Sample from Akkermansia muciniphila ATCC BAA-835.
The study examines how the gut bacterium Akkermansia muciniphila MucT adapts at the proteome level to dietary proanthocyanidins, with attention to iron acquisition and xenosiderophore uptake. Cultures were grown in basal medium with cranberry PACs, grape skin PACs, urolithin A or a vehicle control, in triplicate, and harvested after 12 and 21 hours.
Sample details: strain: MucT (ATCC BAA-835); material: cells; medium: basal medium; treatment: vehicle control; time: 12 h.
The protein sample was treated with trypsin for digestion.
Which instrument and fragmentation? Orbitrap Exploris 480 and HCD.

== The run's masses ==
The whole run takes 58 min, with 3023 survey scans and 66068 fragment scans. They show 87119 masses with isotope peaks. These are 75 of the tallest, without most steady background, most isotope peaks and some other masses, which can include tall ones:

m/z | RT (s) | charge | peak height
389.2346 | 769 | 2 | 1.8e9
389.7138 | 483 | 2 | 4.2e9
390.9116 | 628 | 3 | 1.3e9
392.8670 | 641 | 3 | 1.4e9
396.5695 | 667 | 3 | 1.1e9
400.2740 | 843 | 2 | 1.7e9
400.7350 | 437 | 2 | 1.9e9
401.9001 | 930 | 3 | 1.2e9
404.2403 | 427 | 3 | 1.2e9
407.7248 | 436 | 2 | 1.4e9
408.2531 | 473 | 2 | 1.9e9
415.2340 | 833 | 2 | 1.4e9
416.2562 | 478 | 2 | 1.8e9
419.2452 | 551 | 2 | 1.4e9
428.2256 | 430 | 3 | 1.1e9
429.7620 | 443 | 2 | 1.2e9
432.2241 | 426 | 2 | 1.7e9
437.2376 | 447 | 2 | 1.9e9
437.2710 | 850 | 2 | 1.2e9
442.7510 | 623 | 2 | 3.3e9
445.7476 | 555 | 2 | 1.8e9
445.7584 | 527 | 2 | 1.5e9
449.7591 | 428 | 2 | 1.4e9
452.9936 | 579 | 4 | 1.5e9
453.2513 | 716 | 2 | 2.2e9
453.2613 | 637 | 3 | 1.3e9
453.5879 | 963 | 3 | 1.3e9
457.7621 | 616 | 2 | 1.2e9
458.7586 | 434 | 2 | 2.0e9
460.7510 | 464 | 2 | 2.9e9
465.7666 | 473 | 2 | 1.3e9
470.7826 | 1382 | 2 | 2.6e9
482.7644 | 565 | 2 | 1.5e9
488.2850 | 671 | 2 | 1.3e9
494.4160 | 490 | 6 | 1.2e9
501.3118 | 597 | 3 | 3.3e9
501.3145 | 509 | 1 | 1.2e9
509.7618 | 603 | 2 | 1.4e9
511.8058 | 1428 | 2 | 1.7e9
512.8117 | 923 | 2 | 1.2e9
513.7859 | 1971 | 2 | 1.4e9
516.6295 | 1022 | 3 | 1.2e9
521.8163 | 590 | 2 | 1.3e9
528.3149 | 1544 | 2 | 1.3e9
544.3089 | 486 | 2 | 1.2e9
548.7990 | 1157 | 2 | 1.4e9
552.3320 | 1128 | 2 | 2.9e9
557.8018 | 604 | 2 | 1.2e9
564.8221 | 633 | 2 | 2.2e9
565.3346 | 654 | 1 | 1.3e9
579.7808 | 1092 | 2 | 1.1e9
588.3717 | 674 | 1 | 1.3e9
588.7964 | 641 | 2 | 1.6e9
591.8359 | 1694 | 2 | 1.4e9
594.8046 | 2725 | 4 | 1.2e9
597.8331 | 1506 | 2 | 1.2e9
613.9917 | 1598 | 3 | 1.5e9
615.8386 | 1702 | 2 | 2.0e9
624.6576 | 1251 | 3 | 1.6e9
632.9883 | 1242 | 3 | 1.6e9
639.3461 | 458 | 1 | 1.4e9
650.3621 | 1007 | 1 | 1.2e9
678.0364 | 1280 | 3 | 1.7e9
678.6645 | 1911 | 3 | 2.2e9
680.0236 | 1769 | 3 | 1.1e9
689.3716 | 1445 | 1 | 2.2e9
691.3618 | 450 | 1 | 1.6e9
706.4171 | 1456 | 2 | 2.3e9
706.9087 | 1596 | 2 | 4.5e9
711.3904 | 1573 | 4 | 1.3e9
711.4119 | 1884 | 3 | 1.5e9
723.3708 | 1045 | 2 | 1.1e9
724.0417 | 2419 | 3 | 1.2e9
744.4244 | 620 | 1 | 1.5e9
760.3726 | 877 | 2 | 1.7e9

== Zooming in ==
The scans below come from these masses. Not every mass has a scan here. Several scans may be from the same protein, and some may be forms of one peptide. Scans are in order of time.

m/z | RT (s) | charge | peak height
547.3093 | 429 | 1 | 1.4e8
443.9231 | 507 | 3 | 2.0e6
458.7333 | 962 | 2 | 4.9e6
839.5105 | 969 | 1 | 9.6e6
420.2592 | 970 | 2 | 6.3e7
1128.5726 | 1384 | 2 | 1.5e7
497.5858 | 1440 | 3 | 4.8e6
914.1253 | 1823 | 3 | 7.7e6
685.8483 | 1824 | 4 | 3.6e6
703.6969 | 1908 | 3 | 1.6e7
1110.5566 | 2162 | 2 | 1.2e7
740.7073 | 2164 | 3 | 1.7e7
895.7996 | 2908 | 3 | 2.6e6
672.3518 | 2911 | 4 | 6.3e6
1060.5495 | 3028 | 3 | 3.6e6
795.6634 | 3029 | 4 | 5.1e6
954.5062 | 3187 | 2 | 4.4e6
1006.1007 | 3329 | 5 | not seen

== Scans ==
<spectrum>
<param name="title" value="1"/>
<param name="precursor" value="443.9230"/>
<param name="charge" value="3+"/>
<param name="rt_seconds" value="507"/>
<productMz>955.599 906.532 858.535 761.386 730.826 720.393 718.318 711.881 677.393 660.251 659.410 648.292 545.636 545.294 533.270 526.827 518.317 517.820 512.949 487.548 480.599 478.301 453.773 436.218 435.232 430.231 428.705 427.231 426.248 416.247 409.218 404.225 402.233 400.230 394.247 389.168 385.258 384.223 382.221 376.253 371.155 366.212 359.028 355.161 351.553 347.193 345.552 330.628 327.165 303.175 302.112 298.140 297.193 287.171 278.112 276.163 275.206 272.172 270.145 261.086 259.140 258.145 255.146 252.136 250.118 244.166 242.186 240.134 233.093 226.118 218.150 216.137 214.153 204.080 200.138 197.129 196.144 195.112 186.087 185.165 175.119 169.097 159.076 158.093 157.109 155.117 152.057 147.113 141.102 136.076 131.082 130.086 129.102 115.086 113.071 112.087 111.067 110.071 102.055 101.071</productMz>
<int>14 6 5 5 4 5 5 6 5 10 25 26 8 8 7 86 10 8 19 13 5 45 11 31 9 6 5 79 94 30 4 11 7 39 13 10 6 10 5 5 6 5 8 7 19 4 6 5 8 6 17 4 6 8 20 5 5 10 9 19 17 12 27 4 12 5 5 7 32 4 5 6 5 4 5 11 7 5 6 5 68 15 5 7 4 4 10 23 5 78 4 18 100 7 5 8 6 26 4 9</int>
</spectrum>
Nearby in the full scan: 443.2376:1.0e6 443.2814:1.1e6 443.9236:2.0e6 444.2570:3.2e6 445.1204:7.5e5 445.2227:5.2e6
Fragment ions: -
Candidates: unknown

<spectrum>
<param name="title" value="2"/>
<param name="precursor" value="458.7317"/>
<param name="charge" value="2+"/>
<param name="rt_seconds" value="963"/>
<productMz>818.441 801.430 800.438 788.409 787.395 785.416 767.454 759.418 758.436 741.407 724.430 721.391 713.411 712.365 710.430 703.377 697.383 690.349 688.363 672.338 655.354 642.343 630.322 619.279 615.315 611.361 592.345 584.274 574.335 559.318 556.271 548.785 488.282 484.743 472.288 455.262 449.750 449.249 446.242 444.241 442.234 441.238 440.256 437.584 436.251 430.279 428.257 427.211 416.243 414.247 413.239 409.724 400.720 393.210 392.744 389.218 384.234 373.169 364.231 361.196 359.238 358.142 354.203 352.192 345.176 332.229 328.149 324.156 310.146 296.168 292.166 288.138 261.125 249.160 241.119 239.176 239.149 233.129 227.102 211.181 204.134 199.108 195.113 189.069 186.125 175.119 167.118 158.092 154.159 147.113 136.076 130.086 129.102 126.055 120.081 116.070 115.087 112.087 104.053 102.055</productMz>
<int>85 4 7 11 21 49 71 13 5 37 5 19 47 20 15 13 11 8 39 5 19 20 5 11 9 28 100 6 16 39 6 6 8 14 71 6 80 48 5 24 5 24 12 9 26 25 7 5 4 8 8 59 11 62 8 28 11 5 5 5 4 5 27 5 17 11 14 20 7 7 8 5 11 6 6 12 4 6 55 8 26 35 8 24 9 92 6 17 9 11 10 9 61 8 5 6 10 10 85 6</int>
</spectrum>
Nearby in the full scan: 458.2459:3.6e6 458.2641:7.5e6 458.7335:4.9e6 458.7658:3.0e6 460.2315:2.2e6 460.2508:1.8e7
Fragment ions: 175.119 (y1+), 359.238 (y3+), 488.282 (y4+), 559.318 (y5+), 688.363 (y6+), 785.416 (y7+), 393.210 (y7++), 358.142 (b3+), 158.092 (y1-NH3+), 102.055 (imm E), 104.053 (imm M), 112.087 (imm R-NH3)
Candidates:
#1 MPEAELAR (confidence 99%)

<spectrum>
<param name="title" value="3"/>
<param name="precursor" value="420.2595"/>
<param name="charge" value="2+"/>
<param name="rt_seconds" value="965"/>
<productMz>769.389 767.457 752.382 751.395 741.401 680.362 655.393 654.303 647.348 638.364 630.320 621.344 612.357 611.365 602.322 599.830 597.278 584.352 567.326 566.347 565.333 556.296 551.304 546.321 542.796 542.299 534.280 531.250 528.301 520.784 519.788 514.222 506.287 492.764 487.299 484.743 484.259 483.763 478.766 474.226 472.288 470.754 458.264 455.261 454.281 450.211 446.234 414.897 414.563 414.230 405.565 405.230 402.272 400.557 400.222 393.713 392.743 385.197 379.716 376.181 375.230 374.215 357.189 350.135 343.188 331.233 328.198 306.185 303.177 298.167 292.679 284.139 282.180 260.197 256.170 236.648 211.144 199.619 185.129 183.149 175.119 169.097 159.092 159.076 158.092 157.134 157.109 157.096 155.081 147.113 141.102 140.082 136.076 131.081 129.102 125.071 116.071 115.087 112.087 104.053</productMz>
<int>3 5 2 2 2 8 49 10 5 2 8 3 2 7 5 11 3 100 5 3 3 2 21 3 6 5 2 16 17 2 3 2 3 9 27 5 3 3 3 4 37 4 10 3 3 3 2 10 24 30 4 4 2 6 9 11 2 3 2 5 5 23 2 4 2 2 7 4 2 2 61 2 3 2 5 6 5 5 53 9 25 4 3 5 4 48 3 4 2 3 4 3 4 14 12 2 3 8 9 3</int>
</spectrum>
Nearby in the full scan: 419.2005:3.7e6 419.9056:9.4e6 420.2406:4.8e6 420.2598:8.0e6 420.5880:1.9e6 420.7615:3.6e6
Fragment ions: 175.119 (y1+), 303.177 (y2+), 374.215 (y3+), 487.299 (y4+), 584.352 (y5+), 292.679 (y5++), 655.393 (y6+), 328.198 (y6++), 185.129 (b2+), 157.109 (y1-H2O+), 158.092 (y1-NH3+), 357.189 (y3-NH3+), 567.326 (y5-NH3+), 638.364 (y6-NH3+), 157.134 (a2+), 141.102 (internal AP-CO), 169.097 (internal AP), 183.149 (internal PL-CO), 211.144 (internal PL), 282.180 (internal LAP), 112.087 (imm R-NH3)
Candidates:
#1 ALAPLAQR (confidence 99%)

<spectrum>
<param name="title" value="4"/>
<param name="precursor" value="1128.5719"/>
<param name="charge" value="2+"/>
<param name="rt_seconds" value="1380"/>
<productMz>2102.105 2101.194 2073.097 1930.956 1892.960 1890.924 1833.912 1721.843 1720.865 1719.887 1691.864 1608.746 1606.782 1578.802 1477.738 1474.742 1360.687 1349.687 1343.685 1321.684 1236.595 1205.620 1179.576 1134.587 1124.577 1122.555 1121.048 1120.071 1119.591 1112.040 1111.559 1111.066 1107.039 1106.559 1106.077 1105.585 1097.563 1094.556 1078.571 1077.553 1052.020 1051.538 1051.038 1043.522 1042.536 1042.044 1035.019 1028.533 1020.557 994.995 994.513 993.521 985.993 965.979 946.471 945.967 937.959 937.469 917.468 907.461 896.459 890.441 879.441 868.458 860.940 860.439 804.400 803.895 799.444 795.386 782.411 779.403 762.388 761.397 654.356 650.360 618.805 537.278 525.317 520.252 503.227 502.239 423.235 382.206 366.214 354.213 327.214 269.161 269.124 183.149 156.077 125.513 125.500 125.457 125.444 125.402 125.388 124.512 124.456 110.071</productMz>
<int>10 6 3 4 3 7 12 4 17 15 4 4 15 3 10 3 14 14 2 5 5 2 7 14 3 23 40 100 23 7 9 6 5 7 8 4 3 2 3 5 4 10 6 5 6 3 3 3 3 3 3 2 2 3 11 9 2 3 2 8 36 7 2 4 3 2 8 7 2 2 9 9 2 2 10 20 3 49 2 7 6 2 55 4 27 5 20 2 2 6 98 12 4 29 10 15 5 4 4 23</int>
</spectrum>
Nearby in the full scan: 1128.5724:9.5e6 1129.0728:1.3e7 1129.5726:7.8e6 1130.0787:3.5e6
Fragment ions: -
Candidates: not identified

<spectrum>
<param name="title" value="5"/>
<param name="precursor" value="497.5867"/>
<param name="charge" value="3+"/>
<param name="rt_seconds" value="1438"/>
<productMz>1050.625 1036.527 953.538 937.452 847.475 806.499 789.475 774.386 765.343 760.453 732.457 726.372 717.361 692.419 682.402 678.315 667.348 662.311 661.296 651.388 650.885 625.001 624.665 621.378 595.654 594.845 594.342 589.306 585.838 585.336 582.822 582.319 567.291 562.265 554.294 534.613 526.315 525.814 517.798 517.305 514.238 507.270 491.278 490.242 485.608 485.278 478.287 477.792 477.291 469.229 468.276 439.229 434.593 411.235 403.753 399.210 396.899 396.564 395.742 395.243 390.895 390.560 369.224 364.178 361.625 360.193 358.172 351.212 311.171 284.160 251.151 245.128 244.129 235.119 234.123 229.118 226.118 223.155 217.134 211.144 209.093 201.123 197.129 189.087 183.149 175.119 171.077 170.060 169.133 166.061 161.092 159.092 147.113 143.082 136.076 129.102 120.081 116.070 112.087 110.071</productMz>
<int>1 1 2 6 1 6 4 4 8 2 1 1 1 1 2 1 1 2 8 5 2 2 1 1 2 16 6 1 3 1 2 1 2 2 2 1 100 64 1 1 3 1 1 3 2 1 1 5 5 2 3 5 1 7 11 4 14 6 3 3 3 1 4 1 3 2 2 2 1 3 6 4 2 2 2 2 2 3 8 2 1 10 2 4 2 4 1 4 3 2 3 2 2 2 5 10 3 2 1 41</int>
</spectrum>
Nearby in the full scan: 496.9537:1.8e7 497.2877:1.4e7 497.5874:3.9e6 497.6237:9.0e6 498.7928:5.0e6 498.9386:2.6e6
Fragment ions: 175.119 (y1+), 399.210 (y3+), 514.238 (y4+), 774.386 (y6+), 937.452 (y7+), 469.229 (y7++), 1036.527 (y8+), 567.291 (y9++), 244.129 (b2+), 358.172 (b3+), 554.294 (b5+), 717.361 (b6+), 226.118 (b2-H2O+), 171.077 (b3-NH3++), 110.071 (imm H), 112.087 (imm R-NH3), 120.081 (imm F), 136.076 (imm Y)
Candidates:
#1 DKNPVYIFDHSR (confidence 99%)
Likely interfering peptide: STLHPFPALRPPR [z=3] - 189.087 (b2+), 369.224 (y3+), 439.229 (b4+), 806.499 (y7+), 1050.625 (y9+)

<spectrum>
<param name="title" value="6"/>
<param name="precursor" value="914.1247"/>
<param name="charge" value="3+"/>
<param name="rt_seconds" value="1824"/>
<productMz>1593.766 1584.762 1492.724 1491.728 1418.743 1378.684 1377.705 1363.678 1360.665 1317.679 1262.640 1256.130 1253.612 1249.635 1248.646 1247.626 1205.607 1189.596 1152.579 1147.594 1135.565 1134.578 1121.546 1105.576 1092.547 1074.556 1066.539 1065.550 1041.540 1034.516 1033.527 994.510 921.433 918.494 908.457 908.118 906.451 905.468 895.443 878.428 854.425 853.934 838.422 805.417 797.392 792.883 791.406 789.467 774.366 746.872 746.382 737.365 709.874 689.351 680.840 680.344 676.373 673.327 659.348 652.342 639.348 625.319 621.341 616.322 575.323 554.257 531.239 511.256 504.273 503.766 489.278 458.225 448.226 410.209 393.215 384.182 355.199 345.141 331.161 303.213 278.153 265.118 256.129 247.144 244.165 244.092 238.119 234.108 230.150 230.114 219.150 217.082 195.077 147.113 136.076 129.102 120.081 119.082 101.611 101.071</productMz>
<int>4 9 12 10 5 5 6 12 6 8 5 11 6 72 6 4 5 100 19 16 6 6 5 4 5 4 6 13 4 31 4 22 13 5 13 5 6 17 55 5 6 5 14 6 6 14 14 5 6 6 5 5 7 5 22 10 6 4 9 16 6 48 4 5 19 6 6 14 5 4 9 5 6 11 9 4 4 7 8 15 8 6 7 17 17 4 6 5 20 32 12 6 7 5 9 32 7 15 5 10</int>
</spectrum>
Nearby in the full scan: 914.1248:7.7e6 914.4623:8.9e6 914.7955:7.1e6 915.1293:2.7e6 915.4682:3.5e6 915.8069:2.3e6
Fragment ions: 147.113 (y1+), 303.213 (y2+), 489.278 (y4+), 652.342 (y5+), 838.422 (y6+), 895.443 (y7+), 448.226 (y7++), 994.510 (y8+), 1065.550 (y9+), 1152.579 (y10+), 1249.635 (y11+), 625.319 (y11++), 1377.705 (y12+), 689.351 (y12++), 1492.724 (y13+), 746.872 (y13++), 1593.766 (y14+), 797.392 (y14++), 853.934 (y15++), 1105.576 (y19++), 1205.607 (y21++), 1256.130 (y22++), 230.114 (b2+), 331.161 (b3+), 531.239 (b5+), 774.366 (b7+), 921.433 (b8+), 1034.516 (b9+), 1147.594 (b10+), 1248.646 (b11+), 1363.678 (b12+), 1491.728 (b13+), 129.102 (y1-H2O+), 878.428 (y7-NH3+), 1134.578 (y10-H2O+), 1135.565 (y10-NH3+), 1360.665 (y12-NH3+), 680.344 (y12-H2O++), 680.840 (y12-NH3++), 1247.626 (y22-NH3++), 616.322 (b11-NH3++), 673.327 (b12-H2O++), 737.365 (b13-H2O++), 908.118 (p-H2O+++), 908.457 (p-NH3+++), 217.082 (internal TD), 238.119 (internal PSA-H2O), 244.092 (internal DQ), 256.129 (internal PSA), 345.141 (internal TDQ), 355.199 (internal PSAV), 458.225 (internal LTDQ), 101.071 (imm Q), 120.081 (imm F), 136.076 (imm Y)
Candidates:
#1 TQTAEKDFILTDQPSAVGWYADRK (confidence 99%)

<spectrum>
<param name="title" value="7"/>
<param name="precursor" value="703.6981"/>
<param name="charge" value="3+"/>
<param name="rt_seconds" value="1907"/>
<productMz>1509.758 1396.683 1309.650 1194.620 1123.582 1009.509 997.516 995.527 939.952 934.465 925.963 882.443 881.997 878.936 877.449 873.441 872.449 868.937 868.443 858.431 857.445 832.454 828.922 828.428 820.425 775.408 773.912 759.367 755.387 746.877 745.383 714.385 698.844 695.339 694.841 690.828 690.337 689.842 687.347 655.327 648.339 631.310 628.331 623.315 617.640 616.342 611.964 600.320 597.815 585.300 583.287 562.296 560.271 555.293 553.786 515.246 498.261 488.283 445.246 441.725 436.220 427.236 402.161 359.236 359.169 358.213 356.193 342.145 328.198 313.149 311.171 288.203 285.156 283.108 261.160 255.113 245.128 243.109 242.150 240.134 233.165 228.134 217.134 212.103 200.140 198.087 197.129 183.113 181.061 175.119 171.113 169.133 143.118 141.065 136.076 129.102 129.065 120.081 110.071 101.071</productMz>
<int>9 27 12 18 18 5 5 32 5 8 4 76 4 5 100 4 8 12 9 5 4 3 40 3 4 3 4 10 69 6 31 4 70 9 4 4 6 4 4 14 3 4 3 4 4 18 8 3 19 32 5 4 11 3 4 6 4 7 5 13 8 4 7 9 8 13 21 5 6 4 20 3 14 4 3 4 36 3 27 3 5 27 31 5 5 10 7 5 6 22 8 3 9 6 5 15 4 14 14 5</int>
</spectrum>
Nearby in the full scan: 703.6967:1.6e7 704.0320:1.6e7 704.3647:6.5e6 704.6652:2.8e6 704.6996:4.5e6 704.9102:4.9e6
Fragment ions: 175.119 (y1+), 288.203 (y2+), 359.236 (y3+), 488.283 (y4+), 616.342 (y5+), 745.383 (y6+), 882.443 (y7+), 441.725 (y7++), 995.527 (y8+), 498.261 (y8++), 1123.582 (y9+), 562.296 (y9++), 1194.620 (y10+), 597.815 (y10++), 1309.650 (y11+), 655.327 (y11++), 1396.683 (y12+), 698.844 (y12++), 1509.758 (y13+), 755.387 (y13++), 828.922 (y14++), 877.449 (y15++), 934.465 (y16++), 623.315 (y16+++), 129.065 (b2+), 242.150 (b3+), 356.193 (b4+), 600.320 (b6+), 553.786 (y9-NH3++), 689.842 (y12-H2O++), 690.337 (y12-NH3++), 746.877 (y13-NH3++), 868.443 (y15-H2O++), 868.937 (y15-NH3++), 925.963 (y16-NH3++), 436.220 (b5-NH3+), 583.287 (b6-NH3+), 101.071 (a2+), 328.198 (a4+), 143.118 (internal GL-CO), 171.113 (internal GL), 200.140 (internal LN-CO), 212.103 (internal NP), 217.134 (internal PF-CO), 228.134 (internal LN), 233.165 (internal FL-CO), 245.128 (internal PF), 261.160 (internal FL), 285.156 (internal GLN), 358.213 (internal PFL), 359.169 (internal NPF), 402.161 (internal SDAQ), 445.246 (internal PFLS), 560.271 (internal PFLSD), 631.310 (internal PFLSDA), 110.071 (imm H), 120.081 (imm F)
Candidates:
#1 AGLNPFLSDAQIHEQEAIR (confidence 99%)

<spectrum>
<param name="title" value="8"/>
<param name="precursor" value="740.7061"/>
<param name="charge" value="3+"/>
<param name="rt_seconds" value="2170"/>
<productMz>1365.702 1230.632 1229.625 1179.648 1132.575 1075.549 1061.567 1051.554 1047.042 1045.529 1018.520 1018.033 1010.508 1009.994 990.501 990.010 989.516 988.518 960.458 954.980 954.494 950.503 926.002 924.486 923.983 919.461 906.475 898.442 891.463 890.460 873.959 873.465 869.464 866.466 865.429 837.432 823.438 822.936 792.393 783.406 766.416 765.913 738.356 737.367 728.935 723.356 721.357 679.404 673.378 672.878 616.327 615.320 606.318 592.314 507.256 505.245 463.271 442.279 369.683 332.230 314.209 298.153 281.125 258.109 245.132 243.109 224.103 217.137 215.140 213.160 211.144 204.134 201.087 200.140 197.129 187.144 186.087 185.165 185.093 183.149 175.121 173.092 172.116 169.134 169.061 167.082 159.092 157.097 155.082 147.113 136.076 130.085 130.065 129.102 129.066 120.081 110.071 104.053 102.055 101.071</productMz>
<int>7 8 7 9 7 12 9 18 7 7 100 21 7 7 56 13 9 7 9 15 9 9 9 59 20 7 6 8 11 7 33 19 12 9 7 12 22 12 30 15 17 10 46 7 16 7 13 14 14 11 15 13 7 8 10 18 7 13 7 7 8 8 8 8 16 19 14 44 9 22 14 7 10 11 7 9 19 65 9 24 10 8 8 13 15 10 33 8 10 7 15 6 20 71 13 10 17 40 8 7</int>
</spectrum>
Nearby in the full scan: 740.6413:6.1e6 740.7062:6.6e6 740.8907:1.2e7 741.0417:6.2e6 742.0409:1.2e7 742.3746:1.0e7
Fragment ions: 175.121 (y1+), 507.256 (y5+), 606.318 (y6+), 737.367 (y7+), 865.429 (y8+), 1075.549 (y10+), 616.327 (y11++), 672.878 (y12++), 765.913 (y13++), 822.936 (y14++), 873.465 (y15++), 923.983 (y16++), 989.516 (y17++), 1018.033 (y18++), 186.087 (b2+), 243.109 (b3+), 169.061 (b2-NH3+), 101.071 (imm Q), 104.053 (imm M), 159.092 (imm W), 673.378 (y12++ 13C), 766.416 (y13++ 13C), 823.438 (y14++ 13C), 873.959 (y15++ 13C), 990.010 (y17++ 13C)
Candidates:
#1 GQGMTTNWLRPIQMVSGSTR (confidence 99%)

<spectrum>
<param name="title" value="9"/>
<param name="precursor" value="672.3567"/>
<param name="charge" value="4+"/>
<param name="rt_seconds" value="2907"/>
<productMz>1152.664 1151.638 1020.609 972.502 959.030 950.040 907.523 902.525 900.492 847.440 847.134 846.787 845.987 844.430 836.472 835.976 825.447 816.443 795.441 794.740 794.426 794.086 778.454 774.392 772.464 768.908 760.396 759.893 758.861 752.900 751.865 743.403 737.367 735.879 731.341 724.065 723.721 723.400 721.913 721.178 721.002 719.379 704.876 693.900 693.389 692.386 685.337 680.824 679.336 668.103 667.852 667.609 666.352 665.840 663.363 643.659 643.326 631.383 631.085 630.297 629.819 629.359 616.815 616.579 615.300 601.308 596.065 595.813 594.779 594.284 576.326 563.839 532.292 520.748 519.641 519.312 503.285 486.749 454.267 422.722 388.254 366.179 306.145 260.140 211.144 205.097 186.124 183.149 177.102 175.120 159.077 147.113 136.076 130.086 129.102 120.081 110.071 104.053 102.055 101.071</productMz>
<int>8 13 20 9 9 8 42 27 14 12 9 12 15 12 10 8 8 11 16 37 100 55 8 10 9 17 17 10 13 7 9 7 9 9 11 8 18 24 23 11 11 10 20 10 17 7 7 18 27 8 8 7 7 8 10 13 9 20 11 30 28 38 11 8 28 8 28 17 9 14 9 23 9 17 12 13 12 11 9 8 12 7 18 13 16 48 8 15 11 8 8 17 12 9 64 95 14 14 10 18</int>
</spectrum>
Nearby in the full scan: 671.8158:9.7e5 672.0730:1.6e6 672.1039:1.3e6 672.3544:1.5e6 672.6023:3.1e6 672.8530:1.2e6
Fragment ions: 147.113 (y1+), 388.254 (y3+), 503.285 (y4+), 631.383 (y5+), 794.426 (y6+), 907.523 (y7+), 454.267 (y7++), 1020.609 (y8+), 1151.638 (y9+), 576.326 (y9++), 704.876 (y12++), 768.908 (y13++), 825.447 (y14++), 723.400 (y18+++), 794.086 (y20+++), 595.813 (y20++++), 846.787 (y22+++), 205.097 (b2+), 306.145 (b3+), 129.102 (y1-H2O+), 130.086 (y1-NH3+), 759.893 (y13-H2O++), 760.396 (y13-NH3++), 816.443 (y14-H2O++), 758.861 (b14-H2O++), 177.102 (a2+), 667.609 (p-H2O++++), 667.852 (p-NH3++++), 731.341 (internal PDSRQF), 101.071 (imm Q), 102.055 (imm E), 104.053 (imm M), 120.081 (imm F), 136.076 (imm Y), 596.065 (y20++++ 13C), 668.103 (p-NH3++++ 13C)
Candidates:
#1 FGTPDSRQFIQGAEMILYKDLQK with an M+1 precursor (confidence 90%)

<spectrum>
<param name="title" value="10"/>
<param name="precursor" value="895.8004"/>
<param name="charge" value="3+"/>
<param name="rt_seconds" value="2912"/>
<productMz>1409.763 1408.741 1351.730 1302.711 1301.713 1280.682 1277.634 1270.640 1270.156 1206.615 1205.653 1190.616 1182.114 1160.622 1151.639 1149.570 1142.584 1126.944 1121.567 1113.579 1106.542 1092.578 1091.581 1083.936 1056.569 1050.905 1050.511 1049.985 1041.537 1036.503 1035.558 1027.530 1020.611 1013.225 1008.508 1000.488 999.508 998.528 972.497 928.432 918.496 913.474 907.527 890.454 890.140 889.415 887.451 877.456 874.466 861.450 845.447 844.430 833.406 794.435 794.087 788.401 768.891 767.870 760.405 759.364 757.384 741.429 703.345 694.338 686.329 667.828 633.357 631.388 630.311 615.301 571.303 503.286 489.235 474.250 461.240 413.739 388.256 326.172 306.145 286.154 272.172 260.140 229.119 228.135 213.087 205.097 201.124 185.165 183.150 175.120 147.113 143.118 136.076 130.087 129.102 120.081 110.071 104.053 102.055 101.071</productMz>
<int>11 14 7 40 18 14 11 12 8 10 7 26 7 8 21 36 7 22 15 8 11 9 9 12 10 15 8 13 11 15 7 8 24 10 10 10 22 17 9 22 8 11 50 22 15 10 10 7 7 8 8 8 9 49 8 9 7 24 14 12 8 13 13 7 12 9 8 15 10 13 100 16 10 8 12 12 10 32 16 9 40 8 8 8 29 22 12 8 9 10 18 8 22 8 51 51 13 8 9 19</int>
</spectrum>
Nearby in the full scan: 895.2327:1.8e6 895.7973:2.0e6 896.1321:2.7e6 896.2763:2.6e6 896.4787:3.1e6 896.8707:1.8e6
Fragment ions: 147.113 (y1+), 388.256 (y3+), 503.286 (y4+), 631.388 (y5+), 794.435 (y6+), 907.527 (y7+), 1020.611 (y8+), 1151.639 (y9+), 1280.682 (y10+), 1351.730 (y11+), 1408.741 (y12+), 1190.616 (y20++), 794.087 (y20+++), 205.097 (b2+), 306.145 (b3+), 889.415 (b8+), 1036.503 (b9+), 1149.570 (b10+), 1277.634 (b11+), 667.828 (b12++), 703.345 (b13++), 767.870 (b14++), 1270.156 (b22++), 129.102 (y1-H2O+), 130.087 (y1-NH3+), 760.405 (y13-NH3++), 890.454 (y15-NH3++), 1182.114 (y20-NH3++), 630.311 (b11-H2O++), 694.338 (b13-H2O++), 759.364 (b14-NH3++), 101.071 (imm Q), 102.055 (imm E), 104.053 (imm M), 120.081 (imm F), 136.076 (imm Y)
Candidates:
#1 FGTPDSRQFIQGAEMILYKDLQK (confidence 99%)

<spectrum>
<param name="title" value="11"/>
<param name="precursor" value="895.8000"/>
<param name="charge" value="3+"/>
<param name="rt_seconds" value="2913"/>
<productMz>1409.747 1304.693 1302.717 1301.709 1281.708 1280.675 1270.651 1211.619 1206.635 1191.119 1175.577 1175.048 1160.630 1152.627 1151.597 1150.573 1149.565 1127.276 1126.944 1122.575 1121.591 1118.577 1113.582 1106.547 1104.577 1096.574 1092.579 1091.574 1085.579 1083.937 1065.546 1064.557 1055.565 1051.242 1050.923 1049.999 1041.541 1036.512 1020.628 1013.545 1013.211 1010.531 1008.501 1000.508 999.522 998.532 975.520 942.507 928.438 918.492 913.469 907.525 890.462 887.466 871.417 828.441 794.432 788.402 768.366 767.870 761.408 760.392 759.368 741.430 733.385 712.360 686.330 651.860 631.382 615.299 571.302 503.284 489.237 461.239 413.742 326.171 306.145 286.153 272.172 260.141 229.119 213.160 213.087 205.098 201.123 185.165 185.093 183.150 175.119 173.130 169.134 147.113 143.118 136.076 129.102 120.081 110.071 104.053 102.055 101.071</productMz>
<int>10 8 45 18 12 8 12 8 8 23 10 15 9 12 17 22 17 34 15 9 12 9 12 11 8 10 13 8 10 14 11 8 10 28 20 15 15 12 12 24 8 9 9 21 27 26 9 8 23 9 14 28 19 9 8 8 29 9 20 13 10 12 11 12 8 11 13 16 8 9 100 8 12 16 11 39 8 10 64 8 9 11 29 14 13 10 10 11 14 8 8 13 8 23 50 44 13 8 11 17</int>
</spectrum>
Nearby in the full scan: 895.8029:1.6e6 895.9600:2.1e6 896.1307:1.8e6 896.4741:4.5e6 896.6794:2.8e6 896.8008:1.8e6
Same precursor as scan 10 and at about the same time. Recurring here: that scan's b10+, b14++, y1+, y4+, y5+, y6+, y7+ and y10+.
Fragment ions: 147.113 (y1+), 503.284 (y4+), 631.382 (y5+), 794.432 (y6+), 907.525 (y7+), 1280.675 (y10+), 205.098 (b2+), 306.145 (b3+), 1149.565 (b10+), 767.870 (b14++), 129.102 (y1-H2O+), 760.392 (y13-NH3++), 890.462 (y15-NH3++), 871.417 (b8-H2O+), 759.368 (b14-NH3++), 101.071 (imm Q), 102.055 (imm E), 104.053 (imm M), 120.081 (imm F), 136.076 (imm Y), 768.366 (b14++ 13C), 1150.573 (b10+ 13C)
Candidates:
#1 FGTPDSRQFIQGAEMILYKDLQK (confidence 99%)

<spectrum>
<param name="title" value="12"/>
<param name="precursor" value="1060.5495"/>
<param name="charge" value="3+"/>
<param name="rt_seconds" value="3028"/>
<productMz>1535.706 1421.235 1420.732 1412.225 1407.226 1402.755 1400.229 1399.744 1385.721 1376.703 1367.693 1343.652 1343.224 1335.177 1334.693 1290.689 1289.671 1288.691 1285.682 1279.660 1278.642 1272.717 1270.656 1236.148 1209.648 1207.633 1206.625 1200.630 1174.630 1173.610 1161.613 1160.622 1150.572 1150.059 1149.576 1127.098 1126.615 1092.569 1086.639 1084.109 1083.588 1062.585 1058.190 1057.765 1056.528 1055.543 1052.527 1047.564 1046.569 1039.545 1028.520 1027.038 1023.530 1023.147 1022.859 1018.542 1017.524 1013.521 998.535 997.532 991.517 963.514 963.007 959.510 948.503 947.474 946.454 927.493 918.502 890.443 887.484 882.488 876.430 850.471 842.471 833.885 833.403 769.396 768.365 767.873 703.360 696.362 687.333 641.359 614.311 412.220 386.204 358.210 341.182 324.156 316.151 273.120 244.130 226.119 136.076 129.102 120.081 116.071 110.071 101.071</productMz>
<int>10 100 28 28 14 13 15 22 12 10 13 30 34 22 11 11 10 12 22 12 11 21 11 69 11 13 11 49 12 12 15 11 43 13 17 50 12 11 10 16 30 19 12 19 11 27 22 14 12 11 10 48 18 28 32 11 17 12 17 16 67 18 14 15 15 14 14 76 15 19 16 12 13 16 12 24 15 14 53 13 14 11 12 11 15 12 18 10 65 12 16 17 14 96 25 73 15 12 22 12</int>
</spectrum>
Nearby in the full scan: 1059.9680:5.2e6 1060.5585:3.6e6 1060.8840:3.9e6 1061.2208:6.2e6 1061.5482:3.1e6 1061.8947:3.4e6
Against scan 10, this peptide measures about 494.25 Da heavier. The peaks in common include that scan's b10+, b13++ and b14++. Moved by the same mass: scan 10's y1+ to 641.359 (y6+ here), y3+ to 882.488 (y8+ here), y4+ to 997.532 (y9+ here), y6+ to 1288.691 (y11+ here).
Fragment ions: 116.071 (y1+), 244.130 (y2+), 341.182 (y3+), 412.220 (y4+), 641.359 (y6+), 882.488 (y8+), 997.532 (y9+), 1288.691 (y11+), 1149.576 (b10+), 703.360 (b13++), 767.873 (b14++), 833.403 (b15++), 946.454 (b17++), 226.119 (y2-H2O+), 324.156 (y3-NH3+), 1270.656 (y11-H2O+), 1279.660 (y22-NH3++), 101.071 (imm Q), 120.081 (imm F), 136.076 (imm Y), 998.535 (y9+ 13C)
Candidates:
#1 FGTPDSRQFIQGAEMILYKDLQKTAPQP (confidence 90%)

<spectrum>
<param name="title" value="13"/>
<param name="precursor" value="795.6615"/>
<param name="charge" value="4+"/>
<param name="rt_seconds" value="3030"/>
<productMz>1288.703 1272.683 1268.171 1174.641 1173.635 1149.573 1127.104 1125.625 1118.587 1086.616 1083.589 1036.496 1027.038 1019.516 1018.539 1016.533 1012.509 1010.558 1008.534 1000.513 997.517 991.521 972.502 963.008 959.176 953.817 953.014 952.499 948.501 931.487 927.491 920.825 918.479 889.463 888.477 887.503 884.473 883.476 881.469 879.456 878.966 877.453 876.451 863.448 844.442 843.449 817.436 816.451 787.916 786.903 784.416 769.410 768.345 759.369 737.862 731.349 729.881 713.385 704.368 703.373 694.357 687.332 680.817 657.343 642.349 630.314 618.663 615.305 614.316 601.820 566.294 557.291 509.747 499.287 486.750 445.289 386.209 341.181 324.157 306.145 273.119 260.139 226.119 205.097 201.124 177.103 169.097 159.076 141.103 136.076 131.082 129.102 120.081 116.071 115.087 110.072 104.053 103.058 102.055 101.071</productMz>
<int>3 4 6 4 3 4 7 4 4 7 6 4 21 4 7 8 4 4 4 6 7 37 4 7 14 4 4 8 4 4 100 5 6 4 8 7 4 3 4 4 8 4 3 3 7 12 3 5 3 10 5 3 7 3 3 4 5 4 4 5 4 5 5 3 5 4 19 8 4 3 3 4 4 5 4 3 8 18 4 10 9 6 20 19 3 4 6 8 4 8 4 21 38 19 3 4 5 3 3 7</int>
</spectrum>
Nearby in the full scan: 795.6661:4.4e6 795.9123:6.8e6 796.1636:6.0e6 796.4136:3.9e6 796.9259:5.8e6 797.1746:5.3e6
The same neutral mass as scan 12, in a different charge state and at about the same time. Shared peaks include scan 12's b10+, y1+, y3+, y9+ and y11+.
Fragment ions: 116.071 (y1+), 341.181 (y3+), 769.410 (y7+), 997.517 (y9+), 1125.625 (y10+), 1288.703 (y11+), 205.097 (b2+), 306.145 (b3+), 1036.496 (b9+), 1149.573 (b10+), 226.119 (y2-H2O+), 324.157 (y3-NH3+), 878.966 (y15-H2O++), 879.456 (y15-NH3++), 509.747 (b9-H2O++), 630.314 (b11-H2O++), 177.103 (a2+), 731.349 (internal PDSRQF), 101.071 (imm Q), 102.055 (imm E), 104.053 (imm M), 120.081 (imm F), 136.076 (imm Y)
Candidates:
#1 FGTPDSRQFIQGAEMILYKDLQKTAPQP (confidence 90%)

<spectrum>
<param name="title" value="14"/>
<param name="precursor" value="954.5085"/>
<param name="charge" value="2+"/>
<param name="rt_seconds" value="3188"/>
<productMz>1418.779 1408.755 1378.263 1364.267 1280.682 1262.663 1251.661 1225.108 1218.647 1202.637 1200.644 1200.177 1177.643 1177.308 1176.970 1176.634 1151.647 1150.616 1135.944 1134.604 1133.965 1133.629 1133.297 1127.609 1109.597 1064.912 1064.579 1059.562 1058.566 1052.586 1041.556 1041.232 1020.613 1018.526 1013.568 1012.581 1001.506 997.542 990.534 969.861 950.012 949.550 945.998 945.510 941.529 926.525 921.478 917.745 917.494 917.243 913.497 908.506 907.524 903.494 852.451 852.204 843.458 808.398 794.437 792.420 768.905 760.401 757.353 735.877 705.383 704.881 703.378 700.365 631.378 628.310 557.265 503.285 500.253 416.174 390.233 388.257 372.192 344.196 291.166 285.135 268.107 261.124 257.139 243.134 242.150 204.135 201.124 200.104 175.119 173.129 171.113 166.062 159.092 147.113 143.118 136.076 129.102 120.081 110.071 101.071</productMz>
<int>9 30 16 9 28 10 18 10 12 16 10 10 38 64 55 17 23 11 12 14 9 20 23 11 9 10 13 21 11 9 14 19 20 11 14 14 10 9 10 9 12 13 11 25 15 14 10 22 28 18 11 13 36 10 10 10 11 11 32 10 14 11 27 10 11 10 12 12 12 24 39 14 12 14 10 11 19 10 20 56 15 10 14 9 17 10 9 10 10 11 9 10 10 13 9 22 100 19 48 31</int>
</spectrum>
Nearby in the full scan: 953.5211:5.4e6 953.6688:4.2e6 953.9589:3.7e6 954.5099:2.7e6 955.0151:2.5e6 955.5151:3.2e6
Compared with scan 11, this peptide measures about 777.38 Da lighter. Recurring here: that scan's y1+, y4+, y5+, y6+, y7+ and y10+. Moved by the same mass: scan 11's b10+ to 372.192 (b3+ here).
Fragment ions: 147.113 (y1+), 388.257 (y3+), 503.285 (y4+), 631.378 (y5+), 794.437 (y6+), 907.524 (y7+), 1020.613 (y8+), 1151.647 (y9+), 1280.682 (y10+), 1408.755 (y12+), 704.881 (y12++), 768.905 (y13++), 372.192 (b3+), 500.253 (b4+), 557.265 (b5+), 628.310 (b6+), 757.353 (b7+), 129.102 (y1-H2O+), 1133.629 (y9-H2O+), 760.401 (y13-NH3++), 344.196 (a3+), 945.998 (p-NH3++), 101.071 (imm Q), 120.081 (imm F), 136.076 (imm Y), 705.383 (y12++ 13C)
Candidates:
#1 [Gln->pyro-Glu]-QFIQGAEMILYKDLQK (confidence 90%)

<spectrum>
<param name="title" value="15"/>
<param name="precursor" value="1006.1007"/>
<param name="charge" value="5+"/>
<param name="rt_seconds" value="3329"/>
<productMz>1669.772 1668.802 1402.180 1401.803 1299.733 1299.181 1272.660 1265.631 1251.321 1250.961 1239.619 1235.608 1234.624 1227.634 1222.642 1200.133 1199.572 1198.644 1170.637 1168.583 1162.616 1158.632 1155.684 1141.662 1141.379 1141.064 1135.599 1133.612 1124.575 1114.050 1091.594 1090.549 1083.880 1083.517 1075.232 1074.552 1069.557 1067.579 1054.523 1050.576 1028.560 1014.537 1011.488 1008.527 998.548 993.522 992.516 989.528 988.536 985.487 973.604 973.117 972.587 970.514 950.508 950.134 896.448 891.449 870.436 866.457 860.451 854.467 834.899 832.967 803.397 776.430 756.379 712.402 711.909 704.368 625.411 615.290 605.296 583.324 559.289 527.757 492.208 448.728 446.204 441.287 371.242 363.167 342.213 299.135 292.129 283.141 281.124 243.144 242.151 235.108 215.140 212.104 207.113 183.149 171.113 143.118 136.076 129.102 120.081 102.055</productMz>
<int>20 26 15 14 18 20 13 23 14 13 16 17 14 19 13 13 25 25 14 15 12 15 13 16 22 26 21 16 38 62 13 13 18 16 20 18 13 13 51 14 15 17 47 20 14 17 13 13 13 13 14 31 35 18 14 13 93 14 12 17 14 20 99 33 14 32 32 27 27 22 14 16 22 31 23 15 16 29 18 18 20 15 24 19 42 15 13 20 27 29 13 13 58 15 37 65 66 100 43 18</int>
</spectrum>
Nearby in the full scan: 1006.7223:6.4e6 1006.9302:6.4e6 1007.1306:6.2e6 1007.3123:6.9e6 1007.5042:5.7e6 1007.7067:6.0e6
Fragment ions: -
Candidates: no peptide assigned

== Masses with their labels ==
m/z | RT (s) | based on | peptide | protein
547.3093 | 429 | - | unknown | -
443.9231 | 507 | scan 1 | unknown | -
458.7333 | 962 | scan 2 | MPEAELAR | lspA
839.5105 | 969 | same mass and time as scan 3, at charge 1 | ALAPLAQR | Glycosyltransferase RgtA/B/C/D-like domain-containing protein (B2UMU9)
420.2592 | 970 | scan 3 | ALAPLAQR | Glycosyltransferase RgtA/B/C/D-like domain-containing protein (B2UMU9)
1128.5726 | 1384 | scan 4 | unknown | -
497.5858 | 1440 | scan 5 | DKNPVYIFDHSR | Glycosyltransferase RgtA/B/C/D-like domain-containing protein (B2UMU9)
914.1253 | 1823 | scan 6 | TQTAEKDFILTDQPSAVGWYADRK | Glycosyltransferase RgtA/B/C/D-like domain-containing protein (B2UMU9)
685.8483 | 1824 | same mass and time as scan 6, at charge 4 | TQTAEKDFILTDQPSAVGWYADRK | Glycosyltransferase RgtA/B/C/D-like domain-containing protein (B2UMU9)
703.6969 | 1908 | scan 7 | AGLNPFLSDAQIHEQEAIR | Glycosyltransferase RgtA/B/C/D-like domain-containing protein (B2UMU9)
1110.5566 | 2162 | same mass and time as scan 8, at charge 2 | GQGMTTNWLRPIQMVSGSTR | Glycosyltransferase RgtA/B/C/D-like domain-containing protein (B2UMU9)
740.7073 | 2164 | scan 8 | GQGMTTNWLRPIQMVSGSTR | Glycosyltransferase RgtA/B/C/D-like domain-containing protein (B2UMU9)
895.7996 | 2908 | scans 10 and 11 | FGTPDSRQFIQGAEMILYKDLQK | Glycosyltransferase RgtA/B/C/D-like domain-containing protein (B2UMU9)
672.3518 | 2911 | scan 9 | FGTPDSRQFIQGAEMILYKDLQK with an M+1 precursor | Glycosyltransferase RgtA/B/C/D-like domain-containing protein (B2UMU9)
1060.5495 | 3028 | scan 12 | FGTPDSRQFIQGAEMILYKDLQKTAPQP | Glycosyltransferase RgtA/B/C/D-like domain-containing protein (B2UMU9)
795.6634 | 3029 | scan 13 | FGTPDSRQFIQGAEMILYKDLQKTAPQP | Glycosyltransferase RgtA/B/C/D-like domain-containing protein (B2UMU9)
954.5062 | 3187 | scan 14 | [Gln->pyro-Glu]-QFIQGAEMILYKDLQK | Glycosyltransferase RgtA/B/C/D-like domain-containing protein (B2UMU9)
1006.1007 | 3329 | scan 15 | unknown | -

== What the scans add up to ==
- Scans 3, 5, 6, 7, 8, 9, 10, 11, 12, 13 and 14: 8 peptides of Glycosyltransferase RgtA/B/C/D-like domain-containing protein (Amuc_0313, B2UMU9). These scans cover residues 52-90, 490-513 and 578-625 of its 625 residues.